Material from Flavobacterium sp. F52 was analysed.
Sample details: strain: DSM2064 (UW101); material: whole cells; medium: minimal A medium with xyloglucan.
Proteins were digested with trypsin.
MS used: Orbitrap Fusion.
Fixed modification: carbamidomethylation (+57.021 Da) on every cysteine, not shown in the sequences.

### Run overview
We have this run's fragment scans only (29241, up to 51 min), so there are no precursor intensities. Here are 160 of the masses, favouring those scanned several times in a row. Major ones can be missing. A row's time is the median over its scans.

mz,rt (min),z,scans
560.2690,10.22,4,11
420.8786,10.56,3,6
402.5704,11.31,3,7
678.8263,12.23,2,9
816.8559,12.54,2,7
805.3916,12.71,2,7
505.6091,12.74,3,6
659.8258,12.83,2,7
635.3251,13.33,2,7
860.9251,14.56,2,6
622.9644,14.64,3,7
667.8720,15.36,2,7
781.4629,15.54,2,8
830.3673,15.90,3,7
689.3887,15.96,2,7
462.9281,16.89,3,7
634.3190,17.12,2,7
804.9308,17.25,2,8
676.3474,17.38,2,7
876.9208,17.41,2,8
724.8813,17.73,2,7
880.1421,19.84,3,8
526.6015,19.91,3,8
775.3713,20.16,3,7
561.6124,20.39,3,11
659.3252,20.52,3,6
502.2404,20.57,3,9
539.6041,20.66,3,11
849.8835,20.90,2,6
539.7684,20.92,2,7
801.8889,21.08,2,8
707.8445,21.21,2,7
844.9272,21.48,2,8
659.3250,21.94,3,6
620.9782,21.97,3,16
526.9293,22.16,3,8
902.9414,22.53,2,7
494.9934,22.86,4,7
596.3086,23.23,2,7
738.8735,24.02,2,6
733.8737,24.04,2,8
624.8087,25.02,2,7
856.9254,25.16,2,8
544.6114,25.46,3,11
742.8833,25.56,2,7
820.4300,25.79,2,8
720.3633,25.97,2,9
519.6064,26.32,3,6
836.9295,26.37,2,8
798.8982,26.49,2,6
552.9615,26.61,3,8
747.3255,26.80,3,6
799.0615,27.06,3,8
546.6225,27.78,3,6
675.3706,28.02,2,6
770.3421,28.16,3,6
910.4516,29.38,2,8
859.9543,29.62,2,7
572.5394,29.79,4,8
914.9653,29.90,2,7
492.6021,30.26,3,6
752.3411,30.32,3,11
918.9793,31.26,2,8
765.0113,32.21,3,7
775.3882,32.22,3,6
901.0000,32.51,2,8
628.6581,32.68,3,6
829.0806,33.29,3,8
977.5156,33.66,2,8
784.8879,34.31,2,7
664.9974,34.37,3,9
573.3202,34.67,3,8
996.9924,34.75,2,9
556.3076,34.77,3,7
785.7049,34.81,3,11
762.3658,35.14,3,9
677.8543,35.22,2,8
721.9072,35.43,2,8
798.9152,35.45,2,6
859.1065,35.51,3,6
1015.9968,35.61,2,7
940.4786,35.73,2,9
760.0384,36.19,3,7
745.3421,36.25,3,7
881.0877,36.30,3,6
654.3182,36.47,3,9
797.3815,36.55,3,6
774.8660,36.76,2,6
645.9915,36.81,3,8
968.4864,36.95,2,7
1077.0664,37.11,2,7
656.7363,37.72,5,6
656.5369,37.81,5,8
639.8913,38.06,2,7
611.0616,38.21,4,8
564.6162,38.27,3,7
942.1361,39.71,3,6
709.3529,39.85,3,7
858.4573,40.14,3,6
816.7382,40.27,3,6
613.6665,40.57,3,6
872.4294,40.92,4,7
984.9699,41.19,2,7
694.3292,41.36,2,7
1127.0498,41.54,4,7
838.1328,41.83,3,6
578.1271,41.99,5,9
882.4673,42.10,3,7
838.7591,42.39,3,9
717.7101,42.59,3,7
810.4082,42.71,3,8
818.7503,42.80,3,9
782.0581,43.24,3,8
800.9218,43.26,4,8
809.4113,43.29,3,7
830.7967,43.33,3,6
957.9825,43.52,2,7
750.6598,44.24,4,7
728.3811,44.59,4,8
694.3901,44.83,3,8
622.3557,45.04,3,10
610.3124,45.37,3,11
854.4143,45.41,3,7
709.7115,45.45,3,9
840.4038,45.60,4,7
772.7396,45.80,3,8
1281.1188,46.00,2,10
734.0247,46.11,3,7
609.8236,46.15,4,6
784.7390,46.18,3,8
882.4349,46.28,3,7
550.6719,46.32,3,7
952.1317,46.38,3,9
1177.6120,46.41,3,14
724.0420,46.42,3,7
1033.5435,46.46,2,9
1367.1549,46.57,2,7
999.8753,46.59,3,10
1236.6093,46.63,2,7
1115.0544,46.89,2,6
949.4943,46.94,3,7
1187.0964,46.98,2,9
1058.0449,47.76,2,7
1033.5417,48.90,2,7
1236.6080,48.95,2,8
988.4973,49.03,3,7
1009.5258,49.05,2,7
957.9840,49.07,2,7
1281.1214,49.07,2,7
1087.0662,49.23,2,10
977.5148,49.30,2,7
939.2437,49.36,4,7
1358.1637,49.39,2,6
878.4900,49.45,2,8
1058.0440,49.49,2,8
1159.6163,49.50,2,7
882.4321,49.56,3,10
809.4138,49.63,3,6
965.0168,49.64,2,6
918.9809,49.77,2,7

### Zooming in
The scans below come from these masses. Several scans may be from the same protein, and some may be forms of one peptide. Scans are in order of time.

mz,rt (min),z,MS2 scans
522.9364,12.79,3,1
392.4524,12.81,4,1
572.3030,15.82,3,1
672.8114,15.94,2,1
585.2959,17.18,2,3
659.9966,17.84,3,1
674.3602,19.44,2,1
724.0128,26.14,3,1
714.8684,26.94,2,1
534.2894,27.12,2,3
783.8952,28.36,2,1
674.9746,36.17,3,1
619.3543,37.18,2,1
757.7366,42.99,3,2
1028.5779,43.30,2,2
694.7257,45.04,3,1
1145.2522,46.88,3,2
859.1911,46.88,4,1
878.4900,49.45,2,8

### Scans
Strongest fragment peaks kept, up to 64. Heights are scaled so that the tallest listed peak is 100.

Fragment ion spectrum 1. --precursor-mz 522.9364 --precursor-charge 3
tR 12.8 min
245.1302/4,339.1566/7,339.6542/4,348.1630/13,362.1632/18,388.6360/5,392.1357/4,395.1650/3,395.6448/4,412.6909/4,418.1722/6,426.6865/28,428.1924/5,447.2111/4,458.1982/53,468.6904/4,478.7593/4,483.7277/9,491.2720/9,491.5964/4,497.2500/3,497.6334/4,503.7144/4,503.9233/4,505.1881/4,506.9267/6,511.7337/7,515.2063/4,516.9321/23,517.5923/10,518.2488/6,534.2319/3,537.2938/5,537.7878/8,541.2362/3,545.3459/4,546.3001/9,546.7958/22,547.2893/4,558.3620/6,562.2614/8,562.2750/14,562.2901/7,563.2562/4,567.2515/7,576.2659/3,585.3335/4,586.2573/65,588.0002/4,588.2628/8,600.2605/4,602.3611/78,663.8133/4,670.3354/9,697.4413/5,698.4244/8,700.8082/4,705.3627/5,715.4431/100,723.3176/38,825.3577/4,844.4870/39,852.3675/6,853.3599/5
Best match: ARDDQHELGELKR
How sure: high
Marked peaks: 362.1632 b6++, 395.1650 internal-QHE, 418.1722 b7-NH3++, 426.6865 b7++, 458.1982 b4, 491.2720 y8++, 511.7337 b9++, 516.9321 p-H2O+++, 545.3459 y4, 546.3001 y9-H2O++, 546.7958 y9-NH3++, 567.2515 b10-H2O++, 576.2659 b10++, 585.3335 y5-NH3, 586.2573 b5, 602.3611 y5, 670.3354 y11++, 697.4413 y6-H2O, 698.4244 y6-NH3, 715.4431 y6, 723.3176 b6, 844.4870 y7, 852.3675 b7

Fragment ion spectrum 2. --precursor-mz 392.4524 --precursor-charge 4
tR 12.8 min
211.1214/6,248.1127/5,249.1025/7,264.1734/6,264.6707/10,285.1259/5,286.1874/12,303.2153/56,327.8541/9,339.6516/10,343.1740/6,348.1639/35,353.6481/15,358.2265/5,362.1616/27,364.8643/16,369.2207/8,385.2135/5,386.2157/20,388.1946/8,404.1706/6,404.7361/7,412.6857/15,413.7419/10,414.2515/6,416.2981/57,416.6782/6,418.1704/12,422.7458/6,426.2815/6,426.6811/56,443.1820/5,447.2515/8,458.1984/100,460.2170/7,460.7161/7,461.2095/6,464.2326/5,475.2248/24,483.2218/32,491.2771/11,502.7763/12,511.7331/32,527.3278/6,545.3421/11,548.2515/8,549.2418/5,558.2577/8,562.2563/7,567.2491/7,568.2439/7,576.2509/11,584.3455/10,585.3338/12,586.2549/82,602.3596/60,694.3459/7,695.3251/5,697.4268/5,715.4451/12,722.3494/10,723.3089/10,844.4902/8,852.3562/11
Same neutral mass as scan 1, in a different charge state and at about the same time. Shared peaks include that scan's b7, b7++, b9++, y4, y5, y6, y7 and y8++.
Best match: ARDDQHELGELKR
How sure: high
Marked peaks: 211.1214 b2-NH3, 264.1734 y4-H2O++, 286.1874 y2-NH3, 303.2153 y2, 327.8541 y8+++, 343.1740 b3, 353.6481 b6-NH3++, 358.2265 y6++, 362.1616 b6++, 388.1946 p-NH3++++, 413.7419 y7-H2O++, 416.2981 y3, 418.1704 b7-NH3++, 422.7458 y7++, 426.6811 b7++, 458.1984 b4, 483.2218 b8++, 491.2771 y8++, 511.7331 b9++, 527.3278 y4-H2O, 545.3421 y4, 567.2491 b10-H2O++, 568.2439 b5-H2O, 576.2509 b10++, 584.3455 y5-H2O, 585.3338 y5-NH3, 586.2549 b5, 602.3596 y5, 695.3251 a6, 697.4268 y6-H2O, 715.4451 y6, 723.3089 b6, 844.4902 y7, 852.3562 b7

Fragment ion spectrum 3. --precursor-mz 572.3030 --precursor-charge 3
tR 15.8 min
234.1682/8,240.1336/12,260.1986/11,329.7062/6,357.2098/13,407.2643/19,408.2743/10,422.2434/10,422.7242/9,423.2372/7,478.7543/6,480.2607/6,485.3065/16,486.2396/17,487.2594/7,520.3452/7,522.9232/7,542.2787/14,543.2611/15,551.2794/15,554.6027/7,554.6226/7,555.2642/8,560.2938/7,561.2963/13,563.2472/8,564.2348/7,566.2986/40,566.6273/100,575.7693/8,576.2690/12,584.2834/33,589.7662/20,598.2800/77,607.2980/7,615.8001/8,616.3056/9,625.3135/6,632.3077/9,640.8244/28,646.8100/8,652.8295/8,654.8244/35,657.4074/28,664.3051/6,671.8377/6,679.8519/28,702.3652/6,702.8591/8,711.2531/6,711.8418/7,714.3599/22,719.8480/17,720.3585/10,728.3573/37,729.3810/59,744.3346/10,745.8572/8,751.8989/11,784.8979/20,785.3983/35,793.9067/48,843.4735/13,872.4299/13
Best match: KEVKEEEGEHIFIK
How sure: fairly high
Marked peaks: 240.1336 b2-H2O, 260.1986 y2, 357.2098 b3, 407.2643 y3, 422.2434 y7++, 485.3065 b4, 520.3452 y4, 542.2787 y9-H2O++, 551.2794 y9++, 566.2986 p-H2O+++, 566.6273 p-NH3+++, 589.7662 b10-NH3++, 598.2800 b10++, 607.2980 y10-NH3++, 615.8001 y10++, 616.3056 y10++ iso1, 654.8244 b11++, 657.4074 y5, 679.8519 y11++, 719.8480 b12-NH3++, 728.3573 b12++, 729.3810 y12++, 784.8979 b13++, 785.3983 y13-NH3++, 793.9067 y13++, 843.4735 y7, 872.4299 b7

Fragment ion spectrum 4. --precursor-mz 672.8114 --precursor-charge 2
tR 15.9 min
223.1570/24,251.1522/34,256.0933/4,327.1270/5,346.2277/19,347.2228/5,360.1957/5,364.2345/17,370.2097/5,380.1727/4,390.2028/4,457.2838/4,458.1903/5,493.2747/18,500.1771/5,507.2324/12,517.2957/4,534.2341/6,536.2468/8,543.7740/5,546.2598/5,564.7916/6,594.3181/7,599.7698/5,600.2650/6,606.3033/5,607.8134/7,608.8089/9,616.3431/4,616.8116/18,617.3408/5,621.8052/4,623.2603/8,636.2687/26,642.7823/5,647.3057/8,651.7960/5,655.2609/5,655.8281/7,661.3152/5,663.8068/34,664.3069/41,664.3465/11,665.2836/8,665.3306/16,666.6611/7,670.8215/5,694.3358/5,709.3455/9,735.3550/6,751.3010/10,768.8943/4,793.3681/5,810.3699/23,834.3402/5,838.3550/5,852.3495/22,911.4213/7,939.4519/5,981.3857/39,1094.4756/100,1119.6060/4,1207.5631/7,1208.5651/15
Best match: HLLETDESMNR
How sure: high
Marked peaks: 223.1570 a2, 251.1522 b2, 346.2277 b3-H2O, 364.2345 b3, 493.2747 b4, 507.2324 y4, 594.3181 b5, 636.2687 y5, 663.8068 p-H2O++, 664.3069 p-NH3++, 709.3455 b6, 751.3010 y6, 834.3402 y7-H2O, 852.3495 y7, 981.3857 y8, 1094.4756 y9, 1207.5631 y10

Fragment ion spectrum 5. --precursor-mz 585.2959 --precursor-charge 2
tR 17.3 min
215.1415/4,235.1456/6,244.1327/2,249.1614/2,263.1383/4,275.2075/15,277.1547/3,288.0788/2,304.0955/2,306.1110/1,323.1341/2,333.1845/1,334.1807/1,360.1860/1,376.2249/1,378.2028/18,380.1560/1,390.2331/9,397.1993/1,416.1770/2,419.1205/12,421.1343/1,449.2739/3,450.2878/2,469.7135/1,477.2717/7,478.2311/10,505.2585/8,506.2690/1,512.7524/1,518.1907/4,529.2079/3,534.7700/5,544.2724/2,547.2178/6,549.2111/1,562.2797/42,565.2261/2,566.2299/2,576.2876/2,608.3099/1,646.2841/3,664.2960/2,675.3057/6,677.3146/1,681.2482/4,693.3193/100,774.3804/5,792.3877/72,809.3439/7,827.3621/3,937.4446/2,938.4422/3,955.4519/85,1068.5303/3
Best match: TLYVMGDDKK
How sure: high
Marked peaks: 215.1415 b2, 235.1456 internal-YV-CO, 263.1383 internal-YV, 275.2075 y2, 277.1547 internal-LY, 304.0955 internal-MGD, 360.1860 b3-H2O, 378.2028 b3, 390.2331 y3, 416.1770 internal-GDDK, 419.1205 internal-MGDD, 449.2739 a4, 469.7135 y8-NH3++, 477.2717 b4, 478.2311 y8++, 505.2585 y4, 534.7700 y9++, 544.2724 y5-H2O, 562.2797 y5, 576.2876 p-H2O++, 608.3099 b5, 675.3057 y6-H2O, 693.3193 y6, 774.3804 y7-H2O, 792.3877 y7, 937.4446 y8-H2O, 955.4519 y8, 1068.5303 y9

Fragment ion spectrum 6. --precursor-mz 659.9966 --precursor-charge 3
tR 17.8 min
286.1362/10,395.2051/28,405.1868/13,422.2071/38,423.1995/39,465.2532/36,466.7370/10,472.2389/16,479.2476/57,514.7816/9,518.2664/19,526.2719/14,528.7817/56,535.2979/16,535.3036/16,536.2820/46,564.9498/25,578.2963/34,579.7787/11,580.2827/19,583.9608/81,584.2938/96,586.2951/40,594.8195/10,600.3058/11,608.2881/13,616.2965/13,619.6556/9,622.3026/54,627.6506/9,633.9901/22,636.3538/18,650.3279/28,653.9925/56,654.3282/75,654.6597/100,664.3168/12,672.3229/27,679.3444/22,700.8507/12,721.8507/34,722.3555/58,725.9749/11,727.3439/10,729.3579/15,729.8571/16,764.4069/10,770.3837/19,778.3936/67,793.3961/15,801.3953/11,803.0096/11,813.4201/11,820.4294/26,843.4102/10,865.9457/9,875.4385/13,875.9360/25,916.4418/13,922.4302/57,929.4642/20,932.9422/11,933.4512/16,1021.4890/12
Best match: LDGHIVQGHVDQTGTCIK
How sure: high
Marked peaks: 286.1362 b3, 395.2051 y7-H2O++, 405.1868 b4-H2O, 423.1995 b4, 479.2476 b9++, 518.2664 b5-H2O, 528.7817 b10++, 536.2820 b5, 564.9498 y15+++, 578.2963 y5, 579.7787 y10++, 583.9608 y16+++, 584.2938 y16+++ iso1, 586.2951 b11++, 608.2881 y11++, 622.3026 y17+++, 650.3279 b12++, 653.9925 p-H2O+++, 654.3282 p-NH3+++, 654.6597 p-NH3+++ iso1, 672.3229 y12++, 679.3444 y6, 700.8507 b13++, 721.8507 y13++, 722.3555 y13++ iso1, 729.3579 b14++, 729.8571 b14++ iso1, 778.3936 y14++, 820.4294 b8, 875.4385 y16++, 875.9360 y16++ iso1, 916.4418 b17++, 922.4302 y8, 932.9422 y17++, 933.4512 y17++ iso1, 1021.4890 y9

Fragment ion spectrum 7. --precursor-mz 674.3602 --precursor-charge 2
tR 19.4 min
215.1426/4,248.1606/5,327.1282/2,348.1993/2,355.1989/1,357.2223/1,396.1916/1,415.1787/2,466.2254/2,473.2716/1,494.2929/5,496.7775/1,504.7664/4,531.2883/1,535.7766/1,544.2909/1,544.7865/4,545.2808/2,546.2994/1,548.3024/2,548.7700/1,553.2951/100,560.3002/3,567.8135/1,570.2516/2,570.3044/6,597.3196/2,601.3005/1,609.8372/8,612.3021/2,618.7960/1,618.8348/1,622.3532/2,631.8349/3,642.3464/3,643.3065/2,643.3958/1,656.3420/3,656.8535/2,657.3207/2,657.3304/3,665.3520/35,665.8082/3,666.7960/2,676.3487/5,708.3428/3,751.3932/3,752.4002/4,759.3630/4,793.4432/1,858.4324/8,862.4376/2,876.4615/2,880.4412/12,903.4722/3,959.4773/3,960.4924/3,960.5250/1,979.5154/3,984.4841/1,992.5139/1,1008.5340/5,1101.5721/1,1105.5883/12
Best match: ELPKEEQFVTK
How sure: high
Marked peaks: 215.1426 a2, 248.1606 y2, 355.1989 internal-PKE, 494.2929 y4, 504.7664 y8++, 544.2909 y9-H2O++, 544.7865 y9-NH3++, 553.2951 y9++, 597.3196 b5, 601.3005 b10++, 609.8372 y10++, 622.3532 y5, 665.3520 p-H2O++, 708.3428 b6-H2O, 751.3932 y6, 759.3630 internal-PKEEQF, 862.4376 y7-H2O, 880.4412 y7, 1008.5340 y8, 1105.5883 y9

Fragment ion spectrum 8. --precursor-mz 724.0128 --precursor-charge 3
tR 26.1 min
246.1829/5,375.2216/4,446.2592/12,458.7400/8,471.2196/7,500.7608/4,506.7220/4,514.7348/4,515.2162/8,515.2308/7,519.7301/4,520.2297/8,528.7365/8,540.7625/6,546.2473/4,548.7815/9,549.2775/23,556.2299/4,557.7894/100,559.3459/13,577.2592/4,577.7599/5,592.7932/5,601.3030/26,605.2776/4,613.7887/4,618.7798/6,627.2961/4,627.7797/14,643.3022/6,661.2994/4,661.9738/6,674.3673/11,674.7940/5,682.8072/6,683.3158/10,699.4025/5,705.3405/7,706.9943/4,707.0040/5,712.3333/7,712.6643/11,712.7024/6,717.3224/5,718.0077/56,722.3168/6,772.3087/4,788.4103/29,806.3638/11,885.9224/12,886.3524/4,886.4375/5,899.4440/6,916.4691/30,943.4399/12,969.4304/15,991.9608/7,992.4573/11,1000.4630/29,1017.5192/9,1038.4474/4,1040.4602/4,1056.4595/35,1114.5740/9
Best match: GLNDDKYYSPTQNDLAEVK
How sure: high
Marked peaks: 246.1829 y2, 375.2216 y3, 446.2592 y4, 458.7400 y8++, 471.2196 internal-QNDL, 515.2162 b5, 519.7301 b9-H2O++, 528.7365 b9++, 548.7815 y10-H2O++, 549.2775 y10-NH3++, 556.2299 internal-PTQND, 557.7894 y10++, 559.3459 y5, 577.2592 b10++, 577.7599 b10++ iso1, 592.7932 y11-NH3++, 601.3030 y11++, 618.7798 b11-H2O++, 627.7797 b11++, 643.3022 b6, 674.3673 y6, 682.8072 b12-H2O++, 718.0077 p-H2O+++, 788.4103 y7, 806.3638 b7, 885.9224 y15++, 899.4440 y8-NH3, 916.4691 y8, 943.4399 y16++, 969.4304 b8, 991.9608 y17-NH3++, 992.4573 y17-NH3++ iso1, 1000.4630 y17++, 1017.5192 y9, 1038.4474 b9-H2O, 1056.4595 b9, 1114.5740 y10

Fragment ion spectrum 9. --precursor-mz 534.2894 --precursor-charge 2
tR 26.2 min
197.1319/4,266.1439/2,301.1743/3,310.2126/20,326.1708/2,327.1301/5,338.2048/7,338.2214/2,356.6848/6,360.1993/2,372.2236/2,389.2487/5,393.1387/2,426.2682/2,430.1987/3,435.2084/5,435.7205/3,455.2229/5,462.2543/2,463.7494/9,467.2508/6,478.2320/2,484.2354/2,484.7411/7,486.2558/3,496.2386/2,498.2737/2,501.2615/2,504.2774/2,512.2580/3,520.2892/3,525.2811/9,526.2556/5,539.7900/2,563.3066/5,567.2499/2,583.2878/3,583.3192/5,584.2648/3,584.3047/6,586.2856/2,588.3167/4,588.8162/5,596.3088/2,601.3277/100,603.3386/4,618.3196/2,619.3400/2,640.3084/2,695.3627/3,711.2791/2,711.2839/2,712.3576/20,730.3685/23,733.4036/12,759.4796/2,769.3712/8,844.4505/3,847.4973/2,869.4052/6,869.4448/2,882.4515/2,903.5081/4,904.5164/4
Best match: unidentified

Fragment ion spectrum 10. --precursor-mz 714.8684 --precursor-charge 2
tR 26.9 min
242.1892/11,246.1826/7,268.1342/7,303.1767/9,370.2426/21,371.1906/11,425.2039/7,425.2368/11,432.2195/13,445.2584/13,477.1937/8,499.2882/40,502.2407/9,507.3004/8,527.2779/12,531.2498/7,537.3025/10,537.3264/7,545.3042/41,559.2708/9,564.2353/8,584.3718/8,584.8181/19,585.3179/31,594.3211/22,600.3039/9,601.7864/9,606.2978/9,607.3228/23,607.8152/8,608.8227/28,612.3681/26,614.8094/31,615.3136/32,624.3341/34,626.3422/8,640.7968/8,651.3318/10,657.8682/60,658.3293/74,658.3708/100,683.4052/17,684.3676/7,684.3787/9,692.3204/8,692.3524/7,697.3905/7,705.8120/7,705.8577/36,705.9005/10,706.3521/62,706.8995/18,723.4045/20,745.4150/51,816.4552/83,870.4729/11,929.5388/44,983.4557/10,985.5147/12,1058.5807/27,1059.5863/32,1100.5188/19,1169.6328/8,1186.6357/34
Best match: ISKDDFVSQYVK
How sure: high
Marked peaks: 246.1826 y2, 477.1937 internal-DDFV, 502.2407 b9-NH3++, 537.3025 y4, 559.2708 b5, 606.2978 y10-NH3++, 614.8094 y10++, 615.3136 y10++ iso1, 624.3341 y5, 658.3293 y11++, 705.8577 p-H2O++, 723.4045 y6, 870.4729 y7, 1100.5188 y9
Another precursor seems to contribute: IKQEIASIIEQR, charge 2, m/z 714.41; its peaks: 303.1767 y2, 370.2426 b3, 432.2195 y3, 499.2882 b4, 545.3042 y4, 612.3681 b5, 683.4052 b6, 745.4150 y6, 816.4552 y7, 929.5388 y8, 1058.5807 y9, 1186.6357 y10

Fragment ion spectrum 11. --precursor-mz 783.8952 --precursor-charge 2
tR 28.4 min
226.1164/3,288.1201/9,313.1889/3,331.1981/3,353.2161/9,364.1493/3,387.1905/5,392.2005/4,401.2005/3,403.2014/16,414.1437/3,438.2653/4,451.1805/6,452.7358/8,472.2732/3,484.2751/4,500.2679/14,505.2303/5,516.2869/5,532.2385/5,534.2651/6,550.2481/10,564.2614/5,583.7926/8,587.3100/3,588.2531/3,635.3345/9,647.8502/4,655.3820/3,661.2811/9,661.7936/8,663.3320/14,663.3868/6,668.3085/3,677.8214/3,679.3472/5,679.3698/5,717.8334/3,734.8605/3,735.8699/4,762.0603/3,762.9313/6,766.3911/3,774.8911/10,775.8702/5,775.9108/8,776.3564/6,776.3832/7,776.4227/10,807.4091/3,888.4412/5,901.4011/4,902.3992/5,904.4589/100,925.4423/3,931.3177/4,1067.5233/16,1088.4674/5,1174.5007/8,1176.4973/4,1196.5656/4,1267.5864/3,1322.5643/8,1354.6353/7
Best match: VLSAEYPQYLNNR
How sure: high
Marked peaks: 226.1164 internal-PQ, 288.1201 internal-SAE, 353.2161 b4-H2O, 364.1493 internal-AEY, 401.2005 internal-LSAE, 403.2014 y3, 451.1805 internal-SAEY, 452.7358 y7++, 472.2732 a5, 500.2679 b5, 516.2869 y4, 534.2651 y8++, 635.3345 a6, 663.3320 b6, 677.8214 y11++, 679.3472 y5, 774.8911 p-H2O++, 807.4091 y6, 888.4412 b8, 904.4589 y7, 1067.5233 y8, 1196.5656 y9, 1354.6353 y11

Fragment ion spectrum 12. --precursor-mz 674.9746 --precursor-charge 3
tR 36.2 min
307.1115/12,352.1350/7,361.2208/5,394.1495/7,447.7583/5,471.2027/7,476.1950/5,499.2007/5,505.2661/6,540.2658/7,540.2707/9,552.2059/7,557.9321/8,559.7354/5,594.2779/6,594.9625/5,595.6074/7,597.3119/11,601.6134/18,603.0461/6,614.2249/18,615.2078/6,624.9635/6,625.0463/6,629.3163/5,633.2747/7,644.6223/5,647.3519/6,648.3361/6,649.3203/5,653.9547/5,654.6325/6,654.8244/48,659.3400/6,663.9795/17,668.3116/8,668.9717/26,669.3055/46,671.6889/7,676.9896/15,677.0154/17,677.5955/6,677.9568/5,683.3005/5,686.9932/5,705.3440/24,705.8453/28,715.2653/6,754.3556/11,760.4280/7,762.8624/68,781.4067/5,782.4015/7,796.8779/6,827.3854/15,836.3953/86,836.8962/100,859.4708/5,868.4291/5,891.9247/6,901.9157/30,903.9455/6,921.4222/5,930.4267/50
Best match: no reliable match

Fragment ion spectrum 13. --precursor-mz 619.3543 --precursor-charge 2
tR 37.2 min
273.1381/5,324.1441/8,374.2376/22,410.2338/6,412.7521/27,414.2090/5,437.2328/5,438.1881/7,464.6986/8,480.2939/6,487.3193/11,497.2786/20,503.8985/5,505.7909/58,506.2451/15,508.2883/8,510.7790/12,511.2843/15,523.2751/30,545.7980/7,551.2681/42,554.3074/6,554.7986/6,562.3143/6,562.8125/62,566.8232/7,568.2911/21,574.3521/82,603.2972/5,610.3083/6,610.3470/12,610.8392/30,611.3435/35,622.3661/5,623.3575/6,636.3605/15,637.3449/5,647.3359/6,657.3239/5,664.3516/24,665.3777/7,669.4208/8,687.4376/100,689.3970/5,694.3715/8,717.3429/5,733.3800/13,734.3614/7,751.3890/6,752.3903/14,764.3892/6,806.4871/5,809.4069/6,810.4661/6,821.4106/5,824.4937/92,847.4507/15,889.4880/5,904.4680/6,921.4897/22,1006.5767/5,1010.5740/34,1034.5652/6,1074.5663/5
Best match: LNWHLSLGLGK
How sure: high
Marked peaks: 324.1441 internal-WH, 374.2376 y4, 412.7521 y8++, 414.2090 b3, 438.1881 internal-NWH, 487.3193 y5, 497.2786 y9-NH3++, 505.7909 y9++, 523.2751 a4, 551.2681 b4, 562.8125 y10++, 574.3521 y6, 610.3470 p-H2O++, 610.8392 p-NH3++, 611.3435 p-NH3++ iso1, 636.3605 a5, 647.3359 b5-NH3, 664.3516 b5, 669.4208 y7-H2O, 687.4376 y7, 733.3800 b6-H2O, 734.3614 b6-NH3, 751.3890 b6, 806.4871 y8-H2O, 824.4937 y8, 847.4507 b7-NH3, 904.4680 b8-NH3, 921.4897 b8, 1006.5767 a9, 1010.5740 y9, 1034.5652 b9, 1074.5663 b10-NH3

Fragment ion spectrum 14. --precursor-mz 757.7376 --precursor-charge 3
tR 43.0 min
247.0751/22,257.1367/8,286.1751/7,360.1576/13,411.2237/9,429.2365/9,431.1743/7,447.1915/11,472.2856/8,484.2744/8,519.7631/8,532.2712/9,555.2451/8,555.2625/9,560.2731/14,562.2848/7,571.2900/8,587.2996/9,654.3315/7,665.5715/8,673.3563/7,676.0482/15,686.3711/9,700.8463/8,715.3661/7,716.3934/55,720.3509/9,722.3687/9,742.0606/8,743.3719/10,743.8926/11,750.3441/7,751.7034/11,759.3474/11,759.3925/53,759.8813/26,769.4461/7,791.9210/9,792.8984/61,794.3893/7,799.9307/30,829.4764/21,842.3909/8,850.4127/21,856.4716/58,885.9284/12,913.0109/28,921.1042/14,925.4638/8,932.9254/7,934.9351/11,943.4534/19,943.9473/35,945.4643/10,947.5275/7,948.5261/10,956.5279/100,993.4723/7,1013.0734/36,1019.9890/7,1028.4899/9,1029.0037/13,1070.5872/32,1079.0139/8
Best match: MDISLILDHIYQLPEQSKK
How sure: high
Marked peaks: 247.0751 b2, 360.1576 b3, 429.2365 internal-DISL, 447.1915 b4, 472.2856 y4-H2O, 519.7631 b9++, 560.2731 b5, 673.3563 b6, 716.3934 y6, 799.9307 y13++, 829.4764 y7, 856.4716 y14++, 913.0109 y15++, 947.5275 y16-H2O++, 956.5279 y16++, 1013.0734 y17++, 1070.5872 y18++

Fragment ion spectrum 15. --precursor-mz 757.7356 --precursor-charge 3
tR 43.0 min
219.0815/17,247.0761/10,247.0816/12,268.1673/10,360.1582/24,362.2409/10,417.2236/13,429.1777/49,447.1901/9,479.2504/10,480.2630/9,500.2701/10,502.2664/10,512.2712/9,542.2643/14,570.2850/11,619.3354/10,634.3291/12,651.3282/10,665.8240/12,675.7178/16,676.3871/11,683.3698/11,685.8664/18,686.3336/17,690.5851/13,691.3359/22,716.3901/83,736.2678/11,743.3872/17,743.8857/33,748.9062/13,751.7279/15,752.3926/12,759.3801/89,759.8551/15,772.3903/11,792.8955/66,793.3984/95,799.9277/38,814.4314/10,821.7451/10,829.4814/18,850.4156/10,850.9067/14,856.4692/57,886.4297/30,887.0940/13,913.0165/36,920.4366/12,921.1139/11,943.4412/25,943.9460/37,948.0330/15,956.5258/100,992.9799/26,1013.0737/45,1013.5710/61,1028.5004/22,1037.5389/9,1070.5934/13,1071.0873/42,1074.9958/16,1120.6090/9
Same precursor as scan 14 and at about the same time. The peaks in common include scan 14's y6, y7, y13++, y14++, y15++, y16++, y17++ and y18++.
Best match: MDISLILDHIYQLPEQSKK
How sure: high
Marked peaks: 219.0815 a2, 247.0761 b2, 360.1582 b3, 362.2409 y3, 429.1777 b4-H2O, 447.1901 b4, 502.2664 internal-YQLP, 542.2643 b5-H2O, 570.2850 internal-PEQSK, 619.3354 y5, 675.7178 y17+++, 685.8664 y11++, 716.3901 y6, 743.3872 y12++, 751.7279 p-H2O+++, 799.9277 y13++, 829.4814 y7, 856.4692 y14++, 913.0165 y15++, 948.0330 y16-NH3++, 956.5258 y16++, 1013.0737 y17++, 1013.5710 y17++ iso1, 1070.5934 y18++, 1120.6090 y9

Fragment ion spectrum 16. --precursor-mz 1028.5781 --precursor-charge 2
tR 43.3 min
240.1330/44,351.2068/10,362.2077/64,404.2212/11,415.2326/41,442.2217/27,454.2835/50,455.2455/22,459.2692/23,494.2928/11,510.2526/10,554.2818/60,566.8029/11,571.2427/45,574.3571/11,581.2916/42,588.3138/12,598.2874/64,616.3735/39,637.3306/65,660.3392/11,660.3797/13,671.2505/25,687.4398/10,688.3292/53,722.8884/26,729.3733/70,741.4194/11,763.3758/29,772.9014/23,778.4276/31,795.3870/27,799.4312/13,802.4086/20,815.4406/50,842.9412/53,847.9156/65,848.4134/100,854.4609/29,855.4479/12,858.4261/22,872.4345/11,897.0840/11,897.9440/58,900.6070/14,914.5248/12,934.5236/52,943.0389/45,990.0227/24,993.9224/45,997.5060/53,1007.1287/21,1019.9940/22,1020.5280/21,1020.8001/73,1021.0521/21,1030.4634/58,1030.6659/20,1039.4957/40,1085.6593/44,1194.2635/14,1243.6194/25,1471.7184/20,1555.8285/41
Best match: TAKGEEILEADIVLSAVGIK
How sure: low
Marked peaks: 574.3571 y6, 598.2874 b6-H2O, 687.4398 y7, 729.3733 b7, 1085.6593 y11

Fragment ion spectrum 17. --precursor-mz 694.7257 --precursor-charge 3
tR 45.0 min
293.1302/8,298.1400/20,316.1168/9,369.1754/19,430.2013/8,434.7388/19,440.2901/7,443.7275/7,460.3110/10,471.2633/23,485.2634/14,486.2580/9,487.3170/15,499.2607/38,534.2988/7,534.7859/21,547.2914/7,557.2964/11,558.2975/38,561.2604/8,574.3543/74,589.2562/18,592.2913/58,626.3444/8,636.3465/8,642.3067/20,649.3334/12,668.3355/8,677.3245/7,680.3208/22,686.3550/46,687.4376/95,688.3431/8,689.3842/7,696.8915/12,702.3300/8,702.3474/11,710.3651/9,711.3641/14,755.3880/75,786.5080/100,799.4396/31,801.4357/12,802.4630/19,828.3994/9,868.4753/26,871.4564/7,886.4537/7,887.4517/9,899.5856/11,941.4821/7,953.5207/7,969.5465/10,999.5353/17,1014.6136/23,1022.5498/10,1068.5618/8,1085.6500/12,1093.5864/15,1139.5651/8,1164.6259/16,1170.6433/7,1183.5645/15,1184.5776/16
Best match: (+26.02)-TAKGEEILEADIVLSAVGIK
How sure: low
Marked peaks: 434.7388 b8++, 487.3170 y5, 499.2607 b9++, 534.7859 b10++, 574.3543 y6, 592.2913 b11++, 642.3067 b6, 687.4376 y7, 755.3880 b7, 786.5080 y8, 868.4753 b8, 899.5856 y9, 969.5465 y19-NH3++, 1014.6136 y10, 1068.5618 b10, 1085.6500 y11, 1183.5645 b11, 1184.5776 b11 iso1

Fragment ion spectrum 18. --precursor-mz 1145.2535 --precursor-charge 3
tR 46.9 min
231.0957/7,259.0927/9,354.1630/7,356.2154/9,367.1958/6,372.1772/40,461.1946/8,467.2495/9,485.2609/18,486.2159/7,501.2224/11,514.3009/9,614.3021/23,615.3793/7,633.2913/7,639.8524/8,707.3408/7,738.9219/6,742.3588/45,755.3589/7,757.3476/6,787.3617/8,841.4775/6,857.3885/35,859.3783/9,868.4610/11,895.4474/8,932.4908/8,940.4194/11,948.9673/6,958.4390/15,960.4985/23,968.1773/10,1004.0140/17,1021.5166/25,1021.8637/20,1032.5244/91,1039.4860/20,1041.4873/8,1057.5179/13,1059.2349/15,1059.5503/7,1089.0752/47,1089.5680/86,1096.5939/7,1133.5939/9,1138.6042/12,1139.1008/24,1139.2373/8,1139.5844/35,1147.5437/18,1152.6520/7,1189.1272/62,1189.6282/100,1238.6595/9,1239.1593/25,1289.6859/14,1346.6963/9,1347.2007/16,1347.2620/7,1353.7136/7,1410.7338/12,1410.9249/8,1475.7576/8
Best match: EEILEQDTVTVIGSGQSAAEVFFDLLQNRPK
How sure: fairly high
Marked peaks: 231.0957 a2, 259.0927 b2, 354.1630 b3-H2O, 356.2154 internal-EIL, 372.1772 b3, 467.2495 b4-H2O, 485.2609 b4, 486.2159 internal-LEQD, 514.3009 y4, 614.3021 b5, 742.3588 b6, 857.3885 b7, 940.4194 b8-H2O, 958.4390 b8, 960.4985 y17++, 1004.0140 y18++, 1032.5244 y19++, 1039.4860 b9-H2O, 1057.5179 b9, 1089.0752 y20++, 1089.5680 y20++ iso1, 1138.6042 y21++, 1139.1008 y21++ iso1, 1139.2373 p-H2O+++, 1139.5844 p-NH3+++, 1189.1272 y22++, 1189.6282 y22++ iso1, 1238.6595 y23++, 1239.1593 y23++ iso1, 1346.6963 y25++, 1347.2007 y25++ iso1, 1410.7338 y26++

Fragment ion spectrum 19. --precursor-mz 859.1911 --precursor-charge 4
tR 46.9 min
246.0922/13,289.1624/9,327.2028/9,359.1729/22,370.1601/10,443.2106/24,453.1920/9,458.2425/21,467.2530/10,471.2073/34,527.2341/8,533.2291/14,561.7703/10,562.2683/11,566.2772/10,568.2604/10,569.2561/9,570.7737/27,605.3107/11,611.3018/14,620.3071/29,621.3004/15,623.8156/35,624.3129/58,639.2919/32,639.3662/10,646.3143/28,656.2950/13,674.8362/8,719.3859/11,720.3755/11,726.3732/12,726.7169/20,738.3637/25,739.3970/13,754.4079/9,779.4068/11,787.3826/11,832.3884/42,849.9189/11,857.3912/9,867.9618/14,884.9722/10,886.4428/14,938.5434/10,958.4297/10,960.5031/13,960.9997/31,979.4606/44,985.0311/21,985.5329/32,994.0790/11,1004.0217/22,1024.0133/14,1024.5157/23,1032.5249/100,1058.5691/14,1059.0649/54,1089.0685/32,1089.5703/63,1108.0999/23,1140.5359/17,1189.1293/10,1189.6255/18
Same neutral mass as scan 18, in a different charge state and at about the same time. Recurring here: that scan's b7, b8, y17++, y18++, y19++, y20++ and y22++.
Best match: EEILEQDTVTVIGSGQSAAEVFFDLLQNRPK
How sure: fairly high
Marked peaks: 467.2530 b4-H2O, 639.3662 y10++, 726.3732 y20+++, 857.3912 b7, 867.9618 y15++, 958.4297 b8, 960.5031 y17++, 1004.0217 y18++, 1024.0133 y19-NH3++, 1024.5157 y19-NH3++ iso1, 1032.5249 y19++, 1089.0685 y20++, 1089.5703 y20++ iso1, 1140.5359 b10-H2O, 1189.1293 y22++, 1189.6255 y22++ iso1

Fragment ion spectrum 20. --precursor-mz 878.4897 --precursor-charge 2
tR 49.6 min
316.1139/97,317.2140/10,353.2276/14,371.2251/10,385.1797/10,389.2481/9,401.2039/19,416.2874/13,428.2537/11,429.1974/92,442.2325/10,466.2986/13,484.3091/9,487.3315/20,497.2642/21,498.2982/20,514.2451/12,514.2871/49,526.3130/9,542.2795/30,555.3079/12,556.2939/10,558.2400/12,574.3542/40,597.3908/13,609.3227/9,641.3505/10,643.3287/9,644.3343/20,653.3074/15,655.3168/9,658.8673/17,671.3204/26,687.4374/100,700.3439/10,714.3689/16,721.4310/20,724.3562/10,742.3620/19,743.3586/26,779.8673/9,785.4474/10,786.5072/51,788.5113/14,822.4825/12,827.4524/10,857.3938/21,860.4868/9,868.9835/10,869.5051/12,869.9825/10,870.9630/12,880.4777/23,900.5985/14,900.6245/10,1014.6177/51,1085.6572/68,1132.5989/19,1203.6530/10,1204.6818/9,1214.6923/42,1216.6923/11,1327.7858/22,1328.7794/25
Best match: GEEILEADIVLSAVGIK
How sure: high
Marked peaks: 316.1139 b3, 317.2140 y3, 401.2039 a4, 416.2874 y4, 429.1974 b4, 487.3315 y5, 514.2871 a5, 542.2795 b5, 574.3542 y6, 643.3287 a6, 653.3074 b6-H2O, 671.3204 b6, 687.4374 y7, 714.3689 a7, 724.3562 b7-H2O, 742.3620 b7, 785.4474 y15++, 786.5072 y8, 857.3938 b8, 869.9825 p-NH3++, 1014.6177 y10, 1085.6572 y11, 1214.6923 y12, 1327.7858 y13, 1328.7794 y13 iso1

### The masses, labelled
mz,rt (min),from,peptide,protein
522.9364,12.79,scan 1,ARDDQHELGELKR,-
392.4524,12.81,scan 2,ARDDQHELGELKR,-
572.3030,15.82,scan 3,KEVKEEEGEHIFIK,-
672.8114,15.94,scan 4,HLLETDESMNR,-
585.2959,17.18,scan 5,TLYVMGDDKK,Putative periplasmic protein (DUF2271) (A0A444VZ46)
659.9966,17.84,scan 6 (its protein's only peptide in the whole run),LDGHIVQGHVDQTGTCIK,Riboflavin synthase (A0ABY0M6B4) (rests on one peptide)
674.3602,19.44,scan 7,ELPKEEQFVTK,-
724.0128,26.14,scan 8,GLNDDKYYSPTQNDLAEVK,-
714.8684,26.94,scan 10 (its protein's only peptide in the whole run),ISKDDFVSQYVK,Transcription factor jumonji domain-containing protein (A0A444W0U0) (rests on one peptide)
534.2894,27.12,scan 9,no label,-
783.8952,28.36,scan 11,VLSAEYPQYLNNR,-
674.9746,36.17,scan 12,no label,-
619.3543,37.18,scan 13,LNWHLSLGLGK,-
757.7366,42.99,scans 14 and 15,MDISLILDHIYQLPEQSKK,-
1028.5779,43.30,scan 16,TAKGEEILEADIVLSAVGIK (uncertain),"lpdA, if the peptide is right"
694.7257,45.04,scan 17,(+26.02)-TAKGEEILEADIVLSAVGIK (uncertain),"lpdA, if the peptide is right"
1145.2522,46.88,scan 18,EEILEQDTVTVIGSGQSAAEVFFDLLQNRPK,-
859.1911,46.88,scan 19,EEILEQDTVTVIGSGQSAAEVFFDLLQNRPK,-
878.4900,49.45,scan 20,GEEILEADIVLSAVGIK,lpdA